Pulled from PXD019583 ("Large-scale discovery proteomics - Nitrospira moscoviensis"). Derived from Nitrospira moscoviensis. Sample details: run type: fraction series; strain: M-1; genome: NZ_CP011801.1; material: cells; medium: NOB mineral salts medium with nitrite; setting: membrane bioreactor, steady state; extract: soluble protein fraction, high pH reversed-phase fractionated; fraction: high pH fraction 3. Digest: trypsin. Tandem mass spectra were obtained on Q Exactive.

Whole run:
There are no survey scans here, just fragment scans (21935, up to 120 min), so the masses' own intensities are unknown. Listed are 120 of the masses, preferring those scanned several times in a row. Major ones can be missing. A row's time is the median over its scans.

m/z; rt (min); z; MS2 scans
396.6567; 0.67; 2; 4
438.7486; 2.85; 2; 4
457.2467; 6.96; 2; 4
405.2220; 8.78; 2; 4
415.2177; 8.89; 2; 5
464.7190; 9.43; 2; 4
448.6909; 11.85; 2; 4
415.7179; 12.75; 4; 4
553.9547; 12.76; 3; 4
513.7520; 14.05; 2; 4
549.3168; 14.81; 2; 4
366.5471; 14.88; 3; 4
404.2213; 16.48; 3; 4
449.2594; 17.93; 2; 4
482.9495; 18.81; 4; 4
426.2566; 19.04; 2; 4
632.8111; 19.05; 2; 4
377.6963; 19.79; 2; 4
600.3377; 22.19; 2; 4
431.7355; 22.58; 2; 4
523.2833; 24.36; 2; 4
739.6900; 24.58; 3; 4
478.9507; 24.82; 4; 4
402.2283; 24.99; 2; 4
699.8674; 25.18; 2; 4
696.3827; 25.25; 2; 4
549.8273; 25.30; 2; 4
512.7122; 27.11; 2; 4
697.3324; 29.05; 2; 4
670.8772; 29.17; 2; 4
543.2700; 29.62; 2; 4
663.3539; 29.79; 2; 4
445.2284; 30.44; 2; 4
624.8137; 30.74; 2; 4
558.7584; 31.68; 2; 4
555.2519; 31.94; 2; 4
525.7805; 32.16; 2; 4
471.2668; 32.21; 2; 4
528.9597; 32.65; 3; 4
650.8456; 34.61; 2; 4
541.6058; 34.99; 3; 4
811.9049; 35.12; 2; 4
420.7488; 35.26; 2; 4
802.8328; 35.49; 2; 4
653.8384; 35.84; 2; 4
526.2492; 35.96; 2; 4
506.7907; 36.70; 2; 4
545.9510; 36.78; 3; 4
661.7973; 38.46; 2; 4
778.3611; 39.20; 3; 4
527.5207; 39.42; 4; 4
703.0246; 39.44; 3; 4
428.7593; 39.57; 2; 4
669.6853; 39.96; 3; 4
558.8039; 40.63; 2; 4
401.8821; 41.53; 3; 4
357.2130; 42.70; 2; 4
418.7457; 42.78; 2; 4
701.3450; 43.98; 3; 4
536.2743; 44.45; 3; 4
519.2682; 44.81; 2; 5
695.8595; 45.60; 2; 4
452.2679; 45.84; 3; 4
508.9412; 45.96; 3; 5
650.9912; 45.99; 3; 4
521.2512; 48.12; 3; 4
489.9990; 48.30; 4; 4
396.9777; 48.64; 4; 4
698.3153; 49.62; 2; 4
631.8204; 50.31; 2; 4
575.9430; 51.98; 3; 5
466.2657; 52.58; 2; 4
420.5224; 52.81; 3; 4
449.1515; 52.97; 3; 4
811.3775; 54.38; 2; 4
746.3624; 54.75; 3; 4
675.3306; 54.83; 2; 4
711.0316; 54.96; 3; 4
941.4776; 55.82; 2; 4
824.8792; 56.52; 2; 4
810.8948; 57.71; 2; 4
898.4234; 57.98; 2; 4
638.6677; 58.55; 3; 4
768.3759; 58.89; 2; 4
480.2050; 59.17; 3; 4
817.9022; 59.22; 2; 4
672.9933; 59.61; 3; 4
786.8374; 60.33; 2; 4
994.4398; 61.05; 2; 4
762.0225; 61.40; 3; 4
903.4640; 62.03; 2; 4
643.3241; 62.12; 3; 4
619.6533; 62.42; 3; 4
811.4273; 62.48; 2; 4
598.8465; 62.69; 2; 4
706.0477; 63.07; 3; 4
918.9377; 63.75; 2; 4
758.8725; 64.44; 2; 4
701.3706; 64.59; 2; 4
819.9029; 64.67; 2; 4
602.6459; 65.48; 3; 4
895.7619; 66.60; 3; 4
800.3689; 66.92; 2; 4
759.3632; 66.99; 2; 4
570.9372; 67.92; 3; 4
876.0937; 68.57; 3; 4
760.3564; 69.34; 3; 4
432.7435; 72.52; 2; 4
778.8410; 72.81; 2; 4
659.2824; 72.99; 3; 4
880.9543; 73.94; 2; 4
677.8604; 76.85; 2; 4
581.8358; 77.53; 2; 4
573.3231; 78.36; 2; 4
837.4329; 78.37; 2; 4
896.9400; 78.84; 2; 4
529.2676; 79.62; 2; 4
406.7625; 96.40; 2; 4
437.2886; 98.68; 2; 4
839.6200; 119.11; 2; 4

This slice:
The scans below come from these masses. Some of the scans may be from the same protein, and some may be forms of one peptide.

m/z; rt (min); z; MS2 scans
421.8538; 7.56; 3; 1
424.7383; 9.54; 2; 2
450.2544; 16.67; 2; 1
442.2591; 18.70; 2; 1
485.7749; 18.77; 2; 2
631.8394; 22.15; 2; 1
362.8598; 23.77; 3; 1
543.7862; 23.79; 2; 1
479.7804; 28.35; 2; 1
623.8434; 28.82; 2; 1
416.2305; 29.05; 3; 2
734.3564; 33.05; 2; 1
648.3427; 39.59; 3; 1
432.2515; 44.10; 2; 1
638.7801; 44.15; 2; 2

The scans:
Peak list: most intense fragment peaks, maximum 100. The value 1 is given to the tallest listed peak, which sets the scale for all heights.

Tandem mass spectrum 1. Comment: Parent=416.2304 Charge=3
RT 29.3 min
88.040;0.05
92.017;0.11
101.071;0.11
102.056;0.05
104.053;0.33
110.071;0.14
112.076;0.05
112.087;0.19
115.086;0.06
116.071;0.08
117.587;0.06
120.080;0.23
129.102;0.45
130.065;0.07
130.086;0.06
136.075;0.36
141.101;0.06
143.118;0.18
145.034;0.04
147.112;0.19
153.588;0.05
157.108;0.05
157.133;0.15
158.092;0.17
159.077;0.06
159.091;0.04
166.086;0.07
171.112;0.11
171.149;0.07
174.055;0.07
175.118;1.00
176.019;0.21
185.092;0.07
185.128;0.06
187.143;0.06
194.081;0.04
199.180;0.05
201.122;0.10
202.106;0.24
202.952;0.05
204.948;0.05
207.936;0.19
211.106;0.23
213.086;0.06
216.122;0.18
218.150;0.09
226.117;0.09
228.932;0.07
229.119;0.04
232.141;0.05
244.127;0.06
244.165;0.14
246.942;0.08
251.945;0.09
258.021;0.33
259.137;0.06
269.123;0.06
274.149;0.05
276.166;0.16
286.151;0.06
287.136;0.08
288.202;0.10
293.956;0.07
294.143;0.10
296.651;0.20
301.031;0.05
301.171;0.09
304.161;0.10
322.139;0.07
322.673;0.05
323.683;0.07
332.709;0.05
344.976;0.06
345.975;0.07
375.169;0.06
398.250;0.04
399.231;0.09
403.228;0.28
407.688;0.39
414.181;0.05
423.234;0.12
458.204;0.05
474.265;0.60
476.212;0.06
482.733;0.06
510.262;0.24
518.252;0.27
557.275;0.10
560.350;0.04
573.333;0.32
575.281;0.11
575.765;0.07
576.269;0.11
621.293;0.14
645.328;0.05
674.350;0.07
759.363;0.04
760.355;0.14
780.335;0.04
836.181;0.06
Likeliest peptide: MDKTVVVAVER
Match confidence: 99%
From: Small ribosomal subunit protein uS17 (rpsQ, A0A0K2G9L5)
Ion assignments:
175.12	y1 +R
304.16	y2 +E
403.23	y3 +V
474.27	y4 +A
573.33	y5 +V
375.17	b3 +MDK
476.21	b4 +T
575.28	b5 +V
674.35	b6 +V
157.11	y1-18
158.09	y1-17
286.15	y2-18
287.14	y2-17
458.20	b4-18
557.28	b5-18
88.04	Imm-D
102.06	Imm-E
104.05	Imm-M
112.09	Imm-R-17

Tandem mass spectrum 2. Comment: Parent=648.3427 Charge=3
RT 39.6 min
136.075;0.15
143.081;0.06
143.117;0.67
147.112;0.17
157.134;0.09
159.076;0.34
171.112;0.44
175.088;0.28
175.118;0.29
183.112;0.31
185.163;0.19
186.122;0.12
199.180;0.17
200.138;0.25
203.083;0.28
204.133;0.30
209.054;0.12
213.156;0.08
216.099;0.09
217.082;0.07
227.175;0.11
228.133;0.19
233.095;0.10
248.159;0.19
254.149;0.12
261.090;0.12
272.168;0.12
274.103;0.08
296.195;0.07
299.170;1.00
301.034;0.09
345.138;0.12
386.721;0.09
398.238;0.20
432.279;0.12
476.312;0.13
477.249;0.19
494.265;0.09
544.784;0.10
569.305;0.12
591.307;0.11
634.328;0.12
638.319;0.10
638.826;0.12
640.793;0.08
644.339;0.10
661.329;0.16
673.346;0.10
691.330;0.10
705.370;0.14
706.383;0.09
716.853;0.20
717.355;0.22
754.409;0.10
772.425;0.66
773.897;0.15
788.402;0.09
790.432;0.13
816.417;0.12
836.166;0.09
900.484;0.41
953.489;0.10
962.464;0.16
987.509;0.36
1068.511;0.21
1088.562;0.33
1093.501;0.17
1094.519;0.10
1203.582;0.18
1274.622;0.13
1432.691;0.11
Likeliest peptide: AVQVISAADTSGAPVRTDGK
Match confidence: 99%
From: Peptidase C14 caspase domain-containing protein (NITMOv2_3180, A0A0K2GFF4)
Ion assignments:
147.11	y1 +K
204.13	y2 +G
772.43	y7
386.72	y7^2
900.48	y9 +GA
987.51	y10 +S
494.27	y10^2
1088.56	y11 +T
544.78	y11^2
1203.58	y12 +D
1274.62	y13 +A
1432.69	y15 +SA
716.85	y15^2
171.11	b2 +AV
299.17	b3 +Q
398.24	b4 +V
186.12	y2-18
754.41	y7-18
143.12	a2
143.08	int. AA
159.08	int. SA
185.16	int. VI-28
200.14	int. VQ-28
213.16	int. VI
217.08	int. DT
228.13	int. VQ
274.10	int. TDG
345.14	int. SAAD
717.36	y15^2 isotope

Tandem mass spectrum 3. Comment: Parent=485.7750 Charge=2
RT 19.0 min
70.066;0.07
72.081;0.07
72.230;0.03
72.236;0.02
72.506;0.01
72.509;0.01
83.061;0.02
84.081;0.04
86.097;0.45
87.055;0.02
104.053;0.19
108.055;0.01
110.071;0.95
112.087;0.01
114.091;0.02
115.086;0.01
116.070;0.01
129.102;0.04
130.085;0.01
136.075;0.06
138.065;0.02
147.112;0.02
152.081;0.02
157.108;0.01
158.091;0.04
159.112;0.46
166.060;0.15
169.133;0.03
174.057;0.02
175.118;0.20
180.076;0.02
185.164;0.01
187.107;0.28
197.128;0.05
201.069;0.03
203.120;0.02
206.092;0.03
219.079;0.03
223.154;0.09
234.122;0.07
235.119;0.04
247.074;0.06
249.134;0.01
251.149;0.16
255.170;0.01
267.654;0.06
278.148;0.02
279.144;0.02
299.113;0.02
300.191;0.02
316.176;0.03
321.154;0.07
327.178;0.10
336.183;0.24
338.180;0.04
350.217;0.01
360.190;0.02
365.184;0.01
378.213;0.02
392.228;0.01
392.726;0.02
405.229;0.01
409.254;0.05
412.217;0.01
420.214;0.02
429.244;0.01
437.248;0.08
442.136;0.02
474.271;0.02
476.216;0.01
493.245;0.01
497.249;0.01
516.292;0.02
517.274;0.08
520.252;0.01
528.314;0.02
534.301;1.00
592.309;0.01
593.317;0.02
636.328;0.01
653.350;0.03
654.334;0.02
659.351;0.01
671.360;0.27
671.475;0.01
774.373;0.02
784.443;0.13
Likeliest peptide: SVIHPVYR
Match confidence: 99%
From: Small ribosomal subunit protein uS17 (rpsQ, A0A0K2G9L5)
Ion assignments:
175.12	y1 +R
338.18	y2 +Y
671.36	y5 +HPV
336.18	y5^2
784.44	y6 +I
392.73	y6^2
187.11	b2 +SV
300.19	b3 +I
437.25	b4 +H
534.30	b5 +P
267.65	b5^2
157.11	y1-18
158.09	y1-17
321.15	y2-17
517.27	y4-17
654.33	y5-17
516.29	b5-18
159.11	a2
409.25	a4
169.13	int. PV-28
197.13	int. PV
223.15	int. IH-28
235.12	int. HP
251.15	int. IH
350.22	int. VIH
360.19	int. PVY
497.25	int. HPVY
70.07	Imm-P
72.08	Imm-V
86.10	Imm-L/I
110.07	Imm-H
112.09	Imm-R-17
136.08	Imm-Y

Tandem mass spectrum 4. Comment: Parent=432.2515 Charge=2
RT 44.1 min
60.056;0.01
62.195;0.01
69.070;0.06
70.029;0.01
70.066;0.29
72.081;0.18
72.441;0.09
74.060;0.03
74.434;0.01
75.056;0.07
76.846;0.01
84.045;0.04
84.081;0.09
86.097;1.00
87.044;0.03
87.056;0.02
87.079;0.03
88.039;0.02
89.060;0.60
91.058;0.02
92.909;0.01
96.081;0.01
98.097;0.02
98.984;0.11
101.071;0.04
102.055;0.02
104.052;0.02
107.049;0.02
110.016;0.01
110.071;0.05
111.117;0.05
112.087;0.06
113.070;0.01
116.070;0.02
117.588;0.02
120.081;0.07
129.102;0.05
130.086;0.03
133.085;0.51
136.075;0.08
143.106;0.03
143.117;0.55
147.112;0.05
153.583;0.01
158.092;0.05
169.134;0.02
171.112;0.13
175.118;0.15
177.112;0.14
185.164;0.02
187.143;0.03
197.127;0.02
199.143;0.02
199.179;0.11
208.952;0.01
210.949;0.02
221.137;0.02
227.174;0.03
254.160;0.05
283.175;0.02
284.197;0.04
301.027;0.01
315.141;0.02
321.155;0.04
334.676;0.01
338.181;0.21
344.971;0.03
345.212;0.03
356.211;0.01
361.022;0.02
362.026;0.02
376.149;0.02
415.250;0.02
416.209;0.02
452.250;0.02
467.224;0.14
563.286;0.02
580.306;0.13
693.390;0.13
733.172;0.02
Likeliest peptide: GILIEYR
Match confidence: 98%
From: Uncharacterized protein (NITMOv2_4842, A0A0K2GJS9)
Ion assignments:
175.12	y1 +R
338.18	y2 +Y
467.22	y3 +E
580.31	y4 +I
693.39	y5 +L
171.11	b2 +GI
284.20	b3 +L
158.09	y1-17
321.16	y2-17
563.29	y4-17
143.12	a2
199.18	int. IL-28
227.17	int. IL
84.05	Imm-E-18
86.10	Imm-L/I
102.06	Imm-E
112.09	Imm-R-17
136.08	Imm-Y

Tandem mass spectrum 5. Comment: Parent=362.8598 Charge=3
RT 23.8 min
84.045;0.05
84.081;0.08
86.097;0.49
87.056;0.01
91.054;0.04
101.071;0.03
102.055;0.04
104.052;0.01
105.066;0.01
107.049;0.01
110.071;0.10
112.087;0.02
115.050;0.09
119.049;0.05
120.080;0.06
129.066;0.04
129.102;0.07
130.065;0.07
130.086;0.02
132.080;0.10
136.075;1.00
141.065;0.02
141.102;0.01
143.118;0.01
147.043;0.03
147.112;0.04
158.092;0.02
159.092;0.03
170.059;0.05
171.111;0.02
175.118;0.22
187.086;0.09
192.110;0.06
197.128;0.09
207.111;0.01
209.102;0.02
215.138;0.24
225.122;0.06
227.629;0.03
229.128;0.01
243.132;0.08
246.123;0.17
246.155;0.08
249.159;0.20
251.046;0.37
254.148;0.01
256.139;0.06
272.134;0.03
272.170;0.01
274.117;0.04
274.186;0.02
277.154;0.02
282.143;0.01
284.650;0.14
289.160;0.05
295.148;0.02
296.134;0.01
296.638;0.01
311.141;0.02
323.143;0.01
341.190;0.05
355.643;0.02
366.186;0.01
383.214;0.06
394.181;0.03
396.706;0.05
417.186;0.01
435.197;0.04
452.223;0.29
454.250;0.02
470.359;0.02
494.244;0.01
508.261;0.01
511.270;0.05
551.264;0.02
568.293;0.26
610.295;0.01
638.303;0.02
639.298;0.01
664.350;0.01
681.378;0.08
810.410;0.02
Likeliest peptide: YLELGGAHAR
Match confidence: 99%
From: Peptidase C14 caspase domain-containing protein (NITMOv2_3180, A0A0K2GFF4)
Ion assignments:
175.12	y1 +R
246.16	y2 +A
383.21	y3 +H
192.11	y3^2
454.25	y4 +A
227.63	y4^2
511.27	y5 +G
256.14	y5^2
568.29	y6 +G
284.65	y6^2
681.38	y7 +L
341.19	y7^2
810.41	y8 +E
277.15	b2 +YL
158.09	y1-17
229.13	y2-17
366.19	y3-17
494.24	y5-17
551.26	y6-17
664.35	y7-17
396.71	y8-18^2
249.16	a2
87.06	int. GG-28
101.07	int. GA-28
115.05	int. GG
129.07	int. GA
143.12	int. LG-28
171.11	int. LG
209.10	int. AH
215.14	int. LE-28
225.12	int. LE-18
243.13	int. LE
323.14	int. GGAH
84.05	Imm-E-18
86.10	Imm-L/I
102.06	Imm-E
110.07	Imm-H
112.09	Imm-R-17
136.08	Imm-Y

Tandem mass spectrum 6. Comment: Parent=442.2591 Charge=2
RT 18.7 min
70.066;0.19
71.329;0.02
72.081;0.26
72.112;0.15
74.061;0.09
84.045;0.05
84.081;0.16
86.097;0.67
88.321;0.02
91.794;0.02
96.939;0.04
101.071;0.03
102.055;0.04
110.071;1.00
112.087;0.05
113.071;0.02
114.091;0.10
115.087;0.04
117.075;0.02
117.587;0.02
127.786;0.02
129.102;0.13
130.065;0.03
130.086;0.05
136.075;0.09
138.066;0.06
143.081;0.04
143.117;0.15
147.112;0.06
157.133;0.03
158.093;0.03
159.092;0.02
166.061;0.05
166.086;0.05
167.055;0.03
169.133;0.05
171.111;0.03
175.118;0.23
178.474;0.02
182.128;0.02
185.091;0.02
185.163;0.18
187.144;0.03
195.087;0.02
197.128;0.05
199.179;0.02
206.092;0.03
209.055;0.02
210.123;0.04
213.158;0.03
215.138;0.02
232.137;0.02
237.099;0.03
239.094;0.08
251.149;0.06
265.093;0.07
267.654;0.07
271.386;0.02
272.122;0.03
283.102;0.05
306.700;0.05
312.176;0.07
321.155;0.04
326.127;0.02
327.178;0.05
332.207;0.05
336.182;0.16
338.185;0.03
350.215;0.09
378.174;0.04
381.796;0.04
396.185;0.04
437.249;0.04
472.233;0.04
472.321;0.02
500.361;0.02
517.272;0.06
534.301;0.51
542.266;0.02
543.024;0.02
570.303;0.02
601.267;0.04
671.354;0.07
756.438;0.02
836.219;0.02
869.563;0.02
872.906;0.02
Against scan 3, the neutral mass is about 87.03 Da lighter. The peaks in common include that scan's y1, y2, y5 and y5^2. Shifted by that mass: that scan's b3 to 213.16 (b2 here), b4 to 350.22 (b3 here).
Likeliest peptide: VIHPVYR
Match confidence: 95%
From: Small ribosomal subunit protein uS17 (rpsQ, A0A0K2G9L5)
Ion assignments:
175.12	y1 +R
338.19	y2 +Y
437.25	y3 +V
534.30	y4 +P
267.65	y4^2
671.35	y5 +H
336.18	y5^2
213.16	b2 +VI
350.22	b3 +H
158.09	y1-17
321.16	y2-17
517.27	y4-17
332.21	b3-18
185.16	a2
169.13	int. PV-28
197.13	int. PV
251.15	int. IH
70.07	Imm-P
72.08	Imm-V
86.10	Imm-L/I
110.07	Imm-H
112.09	Imm-R-17
136.08	Imm-Y

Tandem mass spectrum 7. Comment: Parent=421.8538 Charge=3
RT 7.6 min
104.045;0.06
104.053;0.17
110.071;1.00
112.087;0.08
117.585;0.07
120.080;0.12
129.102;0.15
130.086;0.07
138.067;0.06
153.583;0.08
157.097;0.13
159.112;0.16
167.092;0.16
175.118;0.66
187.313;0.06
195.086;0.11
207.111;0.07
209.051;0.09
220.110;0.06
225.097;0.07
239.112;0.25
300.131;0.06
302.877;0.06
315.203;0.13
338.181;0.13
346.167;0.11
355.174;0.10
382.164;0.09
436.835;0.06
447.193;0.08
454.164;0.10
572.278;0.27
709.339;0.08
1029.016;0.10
Likeliest peptide: THNSDHSFYR
Match confidence: 99%
From: Uncharacterized protein (NITMOv2_4842, A0A0K2GJS9)
Ion assignments:
175.12	y1 +R
338.18	y2 +Y
572.28	y4 +SF
709.34	y5 +H
355.17	y5^2
239.11	b2 +TH
346.17	y5-18^2
447.19	y7-18^2
225.10	int. HS
454.16	int. HNSD
110.07	Imm-H
112.09	Imm-R-17
120.08	Imm-F

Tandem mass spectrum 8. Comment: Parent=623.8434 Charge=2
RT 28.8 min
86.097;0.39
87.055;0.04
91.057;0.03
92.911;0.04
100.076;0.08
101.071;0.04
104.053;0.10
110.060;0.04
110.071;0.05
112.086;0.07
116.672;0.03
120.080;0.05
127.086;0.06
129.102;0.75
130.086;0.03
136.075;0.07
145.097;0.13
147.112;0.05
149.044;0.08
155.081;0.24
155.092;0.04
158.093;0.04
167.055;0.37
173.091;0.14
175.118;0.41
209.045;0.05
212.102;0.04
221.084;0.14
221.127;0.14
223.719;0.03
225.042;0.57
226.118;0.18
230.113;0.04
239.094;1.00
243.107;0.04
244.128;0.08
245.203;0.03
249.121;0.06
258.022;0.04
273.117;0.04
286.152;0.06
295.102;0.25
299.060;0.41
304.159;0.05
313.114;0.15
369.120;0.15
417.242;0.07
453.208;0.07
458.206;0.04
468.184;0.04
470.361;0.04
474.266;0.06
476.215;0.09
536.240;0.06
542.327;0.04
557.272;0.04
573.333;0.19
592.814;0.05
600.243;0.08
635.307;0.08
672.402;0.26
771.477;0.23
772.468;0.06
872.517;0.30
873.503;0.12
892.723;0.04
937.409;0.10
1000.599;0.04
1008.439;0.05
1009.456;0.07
The same neutral mass as scan 1, in a different charge state and at about the same time. Recurring here: that scan's b4, y1, y2, y4 and y5.
Likeliest peptide: MDKTVVVAVER
Match confidence: 99%
From: Small ribosomal subunit protein uS17 (rpsQ, A0A0K2G9L5)
Ion assignments:
175.12	y1 +R
304.16	y2 +E
474.27	y4 +AV
573.33	y5 +V
672.40	y6 +V
771.48	y7 +V
872.52	y8 +T
476.22	b4
158.09	y1-17
286.15	y2-18
458.21	b4-18
557.27	b5-18
104.05	Imm-M
112.09	Imm-R-17

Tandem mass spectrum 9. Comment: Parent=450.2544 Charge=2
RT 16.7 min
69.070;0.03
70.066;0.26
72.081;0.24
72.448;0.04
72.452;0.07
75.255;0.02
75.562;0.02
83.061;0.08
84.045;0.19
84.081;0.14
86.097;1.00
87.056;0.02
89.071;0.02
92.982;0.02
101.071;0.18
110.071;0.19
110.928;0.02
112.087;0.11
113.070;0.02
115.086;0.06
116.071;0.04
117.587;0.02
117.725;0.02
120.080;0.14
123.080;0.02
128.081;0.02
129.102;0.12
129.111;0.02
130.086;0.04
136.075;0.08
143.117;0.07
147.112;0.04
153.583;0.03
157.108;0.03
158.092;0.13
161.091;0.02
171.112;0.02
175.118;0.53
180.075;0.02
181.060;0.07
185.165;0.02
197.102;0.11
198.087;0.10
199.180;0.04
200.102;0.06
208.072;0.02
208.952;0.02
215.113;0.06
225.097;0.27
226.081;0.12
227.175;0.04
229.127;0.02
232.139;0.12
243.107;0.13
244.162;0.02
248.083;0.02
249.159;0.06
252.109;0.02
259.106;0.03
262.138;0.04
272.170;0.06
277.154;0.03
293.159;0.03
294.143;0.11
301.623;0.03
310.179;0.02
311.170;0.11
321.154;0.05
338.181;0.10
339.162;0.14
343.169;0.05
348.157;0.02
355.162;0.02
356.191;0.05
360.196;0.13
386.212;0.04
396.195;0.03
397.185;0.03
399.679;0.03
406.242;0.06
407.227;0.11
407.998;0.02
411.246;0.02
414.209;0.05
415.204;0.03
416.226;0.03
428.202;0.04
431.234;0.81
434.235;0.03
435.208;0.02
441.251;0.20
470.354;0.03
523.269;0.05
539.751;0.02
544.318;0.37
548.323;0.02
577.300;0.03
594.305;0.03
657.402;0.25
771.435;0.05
Likeliest peptide: QNLIAQGR
Match confidence: 99%
From: Na+-translocating membrane potential-generating system MpsC domain-containing protein (NITMOv2_4852, A0A0K2GJU0)
Ion assignments:
175.12	y1 +R
232.14	y2 +G
360.20	y3 +Q
431.23	y4 +A
544.32	y5 +I
657.40	y6 +L
771.44	y7 +N
243.11	b2 +QN
356.19	b3 +L
157.11	y1-18
158.09	y1-17
343.17	y3-17
414.21	y4-17
225.10	b2-18
226.08	b2-17
338.18	b3-18
339.16	b3-17
101.07	a1
215.11	a2
441.25	precursor-18^2
199.18	int. LI-28
200.10	int. AQ
227.18	int. LI
84.05	Imm-Q-17
86.10	Imm-L/I
87.06	Imm-N
112.09	Imm-R-17
129.11	Imm-R

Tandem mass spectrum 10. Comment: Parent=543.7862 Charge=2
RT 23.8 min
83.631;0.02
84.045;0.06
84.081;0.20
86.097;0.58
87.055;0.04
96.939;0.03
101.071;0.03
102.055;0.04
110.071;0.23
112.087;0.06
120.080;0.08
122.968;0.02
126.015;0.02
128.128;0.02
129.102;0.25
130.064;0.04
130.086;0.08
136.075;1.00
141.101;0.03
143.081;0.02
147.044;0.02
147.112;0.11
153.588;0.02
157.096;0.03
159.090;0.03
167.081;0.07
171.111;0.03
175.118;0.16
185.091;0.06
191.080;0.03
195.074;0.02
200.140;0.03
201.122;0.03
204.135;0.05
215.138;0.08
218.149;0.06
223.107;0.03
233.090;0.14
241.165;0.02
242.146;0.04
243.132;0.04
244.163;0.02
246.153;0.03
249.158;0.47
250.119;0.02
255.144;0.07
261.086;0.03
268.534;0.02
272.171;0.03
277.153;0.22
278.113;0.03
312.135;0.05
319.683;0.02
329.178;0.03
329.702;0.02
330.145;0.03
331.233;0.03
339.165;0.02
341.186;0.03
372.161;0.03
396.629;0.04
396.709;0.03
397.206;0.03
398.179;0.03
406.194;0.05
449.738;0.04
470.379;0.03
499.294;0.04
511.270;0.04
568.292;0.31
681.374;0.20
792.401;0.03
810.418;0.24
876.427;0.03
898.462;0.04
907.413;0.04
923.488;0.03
The same neutral mass as scan 5, at another charge and at about the same time. Recurring here: scan 5's b2, y1, y2, y5, y6, y7, y7^2 and y8.
Likeliest peptide: YLELGGAHAR
Match confidence: 99%
From: Peptidase C14 caspase domain-containing protein (NITMOv2_3180, A0A0K2GFF4)
Ion assignments:
175.12	y1 +R
246.15	y2 +A
511.27	y5 +GAH
568.29	y6 +G
681.37	y7 +L
341.19	y7^2
810.42	y8 +E
923.49	y9 +L
277.15	b2 +YL
406.19	b3 +E
792.40	y8-18
396.71	y8-18^2
249.16	a2
171.11	int. LG
215.14	int. LE-28
243.13	int. LE
84.05	Imm-E-18
86.10	Imm-L/I
102.06	Imm-E
110.07	Imm-H
112.09	Imm-R-17
136.08	Imm-Y

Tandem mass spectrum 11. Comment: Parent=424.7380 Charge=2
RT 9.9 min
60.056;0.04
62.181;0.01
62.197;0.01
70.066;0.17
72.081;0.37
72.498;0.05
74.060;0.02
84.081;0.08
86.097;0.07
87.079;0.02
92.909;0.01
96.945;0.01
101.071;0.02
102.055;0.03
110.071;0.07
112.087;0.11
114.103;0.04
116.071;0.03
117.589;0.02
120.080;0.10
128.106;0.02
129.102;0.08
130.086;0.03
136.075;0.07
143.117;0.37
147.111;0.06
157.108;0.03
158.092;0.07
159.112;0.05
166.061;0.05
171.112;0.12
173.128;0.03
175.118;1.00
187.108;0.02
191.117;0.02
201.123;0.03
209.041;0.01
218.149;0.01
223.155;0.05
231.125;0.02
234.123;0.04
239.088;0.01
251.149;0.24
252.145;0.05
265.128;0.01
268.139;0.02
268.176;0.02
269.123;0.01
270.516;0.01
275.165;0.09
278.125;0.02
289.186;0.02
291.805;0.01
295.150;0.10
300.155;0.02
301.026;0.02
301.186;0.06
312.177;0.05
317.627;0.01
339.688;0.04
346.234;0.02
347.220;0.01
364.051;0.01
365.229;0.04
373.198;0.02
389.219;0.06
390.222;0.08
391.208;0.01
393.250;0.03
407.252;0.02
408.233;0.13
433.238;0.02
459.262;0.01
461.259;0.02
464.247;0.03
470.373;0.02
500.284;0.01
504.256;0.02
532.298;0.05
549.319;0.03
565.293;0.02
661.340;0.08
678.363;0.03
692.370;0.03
Likeliest peptide: AVEAFRR
Match confidence: 35%
From: Peptidase C14 caspase domain-containing protein (NITMOv2_3180, A0A0K2GFF4), if the peptide is right
Ion assignments:
175.12	y1 +R
549.32	y4 +AFR
275.17	y4^2
678.36	y5 +E
339.69	y5^2
389.22	y6^2 +V
171.11	b2 +AV
300.16	b3 +E
157.11	y1-18
158.09	y1-17
461.26	y3-17
532.30	y4-17
661.34	y5-17
143.12	a2
504.26	int. EAFR
72.08	Imm-V
102.06	Imm-E
112.09	Imm-R-17
120.08	Imm-F

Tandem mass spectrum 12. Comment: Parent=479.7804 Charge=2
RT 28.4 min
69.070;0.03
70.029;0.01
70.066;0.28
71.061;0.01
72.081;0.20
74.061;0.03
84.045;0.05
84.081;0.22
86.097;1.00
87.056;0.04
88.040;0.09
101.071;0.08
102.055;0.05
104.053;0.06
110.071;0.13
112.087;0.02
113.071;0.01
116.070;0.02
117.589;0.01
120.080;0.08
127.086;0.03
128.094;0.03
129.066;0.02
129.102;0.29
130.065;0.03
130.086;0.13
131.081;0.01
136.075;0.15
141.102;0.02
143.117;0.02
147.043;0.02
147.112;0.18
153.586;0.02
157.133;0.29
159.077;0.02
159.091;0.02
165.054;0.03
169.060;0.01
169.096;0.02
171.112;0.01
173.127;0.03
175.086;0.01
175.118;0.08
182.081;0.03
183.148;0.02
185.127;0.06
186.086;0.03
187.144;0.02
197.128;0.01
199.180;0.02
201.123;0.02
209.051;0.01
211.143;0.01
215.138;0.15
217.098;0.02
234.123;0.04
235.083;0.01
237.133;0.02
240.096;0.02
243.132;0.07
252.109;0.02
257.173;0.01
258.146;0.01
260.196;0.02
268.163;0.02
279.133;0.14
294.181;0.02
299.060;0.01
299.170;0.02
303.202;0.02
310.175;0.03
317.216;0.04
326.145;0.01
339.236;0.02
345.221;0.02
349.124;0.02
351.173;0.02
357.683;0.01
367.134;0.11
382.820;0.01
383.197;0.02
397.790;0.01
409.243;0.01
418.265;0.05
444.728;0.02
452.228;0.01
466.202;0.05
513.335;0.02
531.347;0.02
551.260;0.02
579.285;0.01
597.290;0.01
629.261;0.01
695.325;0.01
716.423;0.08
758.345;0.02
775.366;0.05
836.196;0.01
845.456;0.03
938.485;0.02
Likeliest peptide: IEGQITGIK
Match confidence: 99%
From: Putative Copper-sensing transcriptional repressor csoR (NITMOv2_3083, A0A0K2GFV7)
Ion assignments:
147.11	y1 +K
260.20	y2 +I
317.22	y3 +G
418.27	y4 +T
531.35	y5 +I
716.42	y7 +GQ
243.13	b2 +IE
129.10	y1-18
130.09	y1-17
201.12	y4-17^2
513.34	y5-18
257.17	y5-18^2
215.14	a2
299.17	int. GQI
74.06	Imm-T
84.05	Imm-E-18
84.08	Imm-K-17
86.10	Imm-L/I
101.07	Imm-Q
102.06	Imm-E

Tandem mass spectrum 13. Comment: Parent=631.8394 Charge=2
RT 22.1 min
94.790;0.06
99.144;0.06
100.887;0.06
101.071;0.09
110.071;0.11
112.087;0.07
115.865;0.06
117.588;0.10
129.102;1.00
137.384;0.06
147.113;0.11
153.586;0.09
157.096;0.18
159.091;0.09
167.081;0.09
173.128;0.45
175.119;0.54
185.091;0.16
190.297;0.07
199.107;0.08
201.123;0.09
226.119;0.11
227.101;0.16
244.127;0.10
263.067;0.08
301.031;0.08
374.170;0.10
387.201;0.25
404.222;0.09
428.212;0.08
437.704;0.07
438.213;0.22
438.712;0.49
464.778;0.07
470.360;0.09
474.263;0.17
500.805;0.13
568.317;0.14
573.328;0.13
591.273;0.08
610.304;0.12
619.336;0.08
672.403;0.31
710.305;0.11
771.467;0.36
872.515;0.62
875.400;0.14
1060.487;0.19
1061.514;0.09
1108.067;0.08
Against scan 8, the neutral mass is about 15.99 Da heavier. Recurring here: scan 8's y1, y4, y5, y6, y7 and y8.
Likeliest peptide: M[Oxidation]DKTVVVAVER
Match confidence: 99%
From: Small ribosomal subunit protein uS17 (rpsQ, A0A0K2G9L5)
Ion assignments:
175.12	y1 +R
474.26	y4 +AVE
573.33	y5 +V
672.40	y6 +V
771.47	y7 +V
872.52	y8 +T
500.81	y9^2 +K
263.07	b2 +M[Oxidation]D
591.27	b5 +KTV
428.21	b4-64
112.09	Imm-R-17

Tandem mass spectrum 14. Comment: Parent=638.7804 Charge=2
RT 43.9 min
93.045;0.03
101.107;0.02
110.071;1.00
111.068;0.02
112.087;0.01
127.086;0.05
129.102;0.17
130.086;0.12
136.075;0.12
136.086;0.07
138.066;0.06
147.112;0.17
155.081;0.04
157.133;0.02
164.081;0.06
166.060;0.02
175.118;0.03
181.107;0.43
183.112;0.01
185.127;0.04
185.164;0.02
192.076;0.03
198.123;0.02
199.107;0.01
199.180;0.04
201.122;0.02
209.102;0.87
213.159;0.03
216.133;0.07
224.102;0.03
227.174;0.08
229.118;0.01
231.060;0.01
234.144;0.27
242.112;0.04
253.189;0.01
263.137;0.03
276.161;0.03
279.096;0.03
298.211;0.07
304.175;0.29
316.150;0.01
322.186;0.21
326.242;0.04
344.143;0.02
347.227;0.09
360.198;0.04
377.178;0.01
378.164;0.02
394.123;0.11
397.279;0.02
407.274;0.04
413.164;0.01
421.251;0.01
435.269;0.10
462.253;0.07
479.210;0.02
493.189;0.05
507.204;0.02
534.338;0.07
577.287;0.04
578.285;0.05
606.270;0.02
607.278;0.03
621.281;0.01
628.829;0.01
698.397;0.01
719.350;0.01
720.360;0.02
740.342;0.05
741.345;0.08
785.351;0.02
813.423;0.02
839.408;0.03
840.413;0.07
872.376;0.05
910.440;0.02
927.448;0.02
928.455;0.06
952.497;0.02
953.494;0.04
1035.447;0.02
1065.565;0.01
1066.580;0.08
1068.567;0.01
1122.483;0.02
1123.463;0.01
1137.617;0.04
Likeliest peptide: GPSYSFYDNAR
Match confidence: 90%
From: Exported protein (NITMOv2_4522, A0A0K2GIX9)
Ion assignments:
175.12	y1 +R
360.20	y3 +NA
785.35	y6 +FYD
872.38	y7 +S
1035.45	y8 +Y
1122.48	y9 +S
155.08	b2 +GP
242.11	b3 +S
224.10	b3-18
127.09	a2
112.09	Imm-R-17
136.08	Imm-Y
Looks chimeric with: HALIVYDDLSK/2 at m/z 637.34, with y1 147.11, b2 209.10, y2 234.14, b3 322.19, y3 347.23, b4 435.27, y4 462.25, b5 534.34, y6 740.34, y7 839.41, b8 927.45, y8 952.50

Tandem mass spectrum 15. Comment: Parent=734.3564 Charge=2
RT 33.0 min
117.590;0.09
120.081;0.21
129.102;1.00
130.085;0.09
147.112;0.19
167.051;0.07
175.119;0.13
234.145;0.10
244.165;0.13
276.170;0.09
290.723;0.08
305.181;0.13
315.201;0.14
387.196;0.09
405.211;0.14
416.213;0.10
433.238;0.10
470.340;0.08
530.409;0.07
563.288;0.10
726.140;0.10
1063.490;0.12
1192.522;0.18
Likeliest peptide: FKEAEEAMVQASK
Match confidence: 99%
From: Peptidase C14 caspase domain-containing protein (NITMOv2_3180, A0A0K2GFF4)
Ion assignments:
147.11	y1 +K
234.15	y2 +S
305.18	y3 +A
433.24	y4 +Q
1063.49	y10
276.17	b2 +FK
405.21	b3 +E
129.10	y1-18
130.09	y1-17
416.21	y4-17
387.20	b3-18
120.08	Imm-F

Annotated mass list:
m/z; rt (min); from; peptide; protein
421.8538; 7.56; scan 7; THNSDHSFYR; Uncharacterized protein (A0A0K2GJS9)
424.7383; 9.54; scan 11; AVEAFRR (only a guess); Peptidase C14 caspase domain-containing protein (A0A0K2GFF4), if the peptide is right
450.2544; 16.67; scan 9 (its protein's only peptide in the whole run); QNLIAQGR; Na+-translocating membrane potential-generating system MpsC domain-containing protein (A0A0K2GJU0) (rests on one peptide)
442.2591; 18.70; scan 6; VIHPVYR; rpsQ
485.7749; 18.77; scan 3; SVIHPVYR; rpsQ
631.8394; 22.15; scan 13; M[Oxidation]DKTVVVAVER; rpsQ
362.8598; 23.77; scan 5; YLELGGAHAR; Peptidase C14 caspase domain-containing protein (A0A0K2GFF4)
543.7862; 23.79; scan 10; YLELGGAHAR; Peptidase C14 caspase domain-containing protein (A0A0K2GFF4)
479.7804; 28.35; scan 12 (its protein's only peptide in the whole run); IEGQITGIK; Putative Copper-sensing transcriptional repressor csoR (A0A0K2GFV7) (rests on one peptide)
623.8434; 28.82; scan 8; MDKTVVVAVER; rpsQ
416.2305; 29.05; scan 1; MDKTVVVAVER; rpsQ
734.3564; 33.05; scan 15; FKEAEEAMVQASK; Peptidase C14 caspase domain-containing protein (A0A0K2GFF4)
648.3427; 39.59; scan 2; AVQVISAADTSGAPVRTDGK; Peptidase C14 caspase domain-containing protein (A0A0K2GFF4)
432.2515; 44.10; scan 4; GILIEYR; Uncharacterized protein (A0A0K2GJS9)
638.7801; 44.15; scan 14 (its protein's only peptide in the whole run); GPSYSFYDNAR; Exported protein (A0A0K2GIX9) (rests on one peptide)

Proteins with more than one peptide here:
- Scans 1, 3, 6, 8 and 13: 3 peptides of Small ribosomal subunit protein uS17 (rpsQ, A0A0K2G9L5). These scans cover residues 19-37 of its 87 residues.
- Scans 2, 5, 10 and 15: 3 peptides of Peptidase C14 caspase domain-containing protein (NITMOv2_3180, A0A0K2GFF4). These scans cover residues 199-218, 387-399 and 432-441 of its 457 residues. Scan 11 may belong here too.
- Scans 4 and 7: 2 peptides of Uncharacterized protein (NITMOv2_4842, A0A0K2GJS9). These scans cover residues 44-50 and 234-243 of its 490 residues.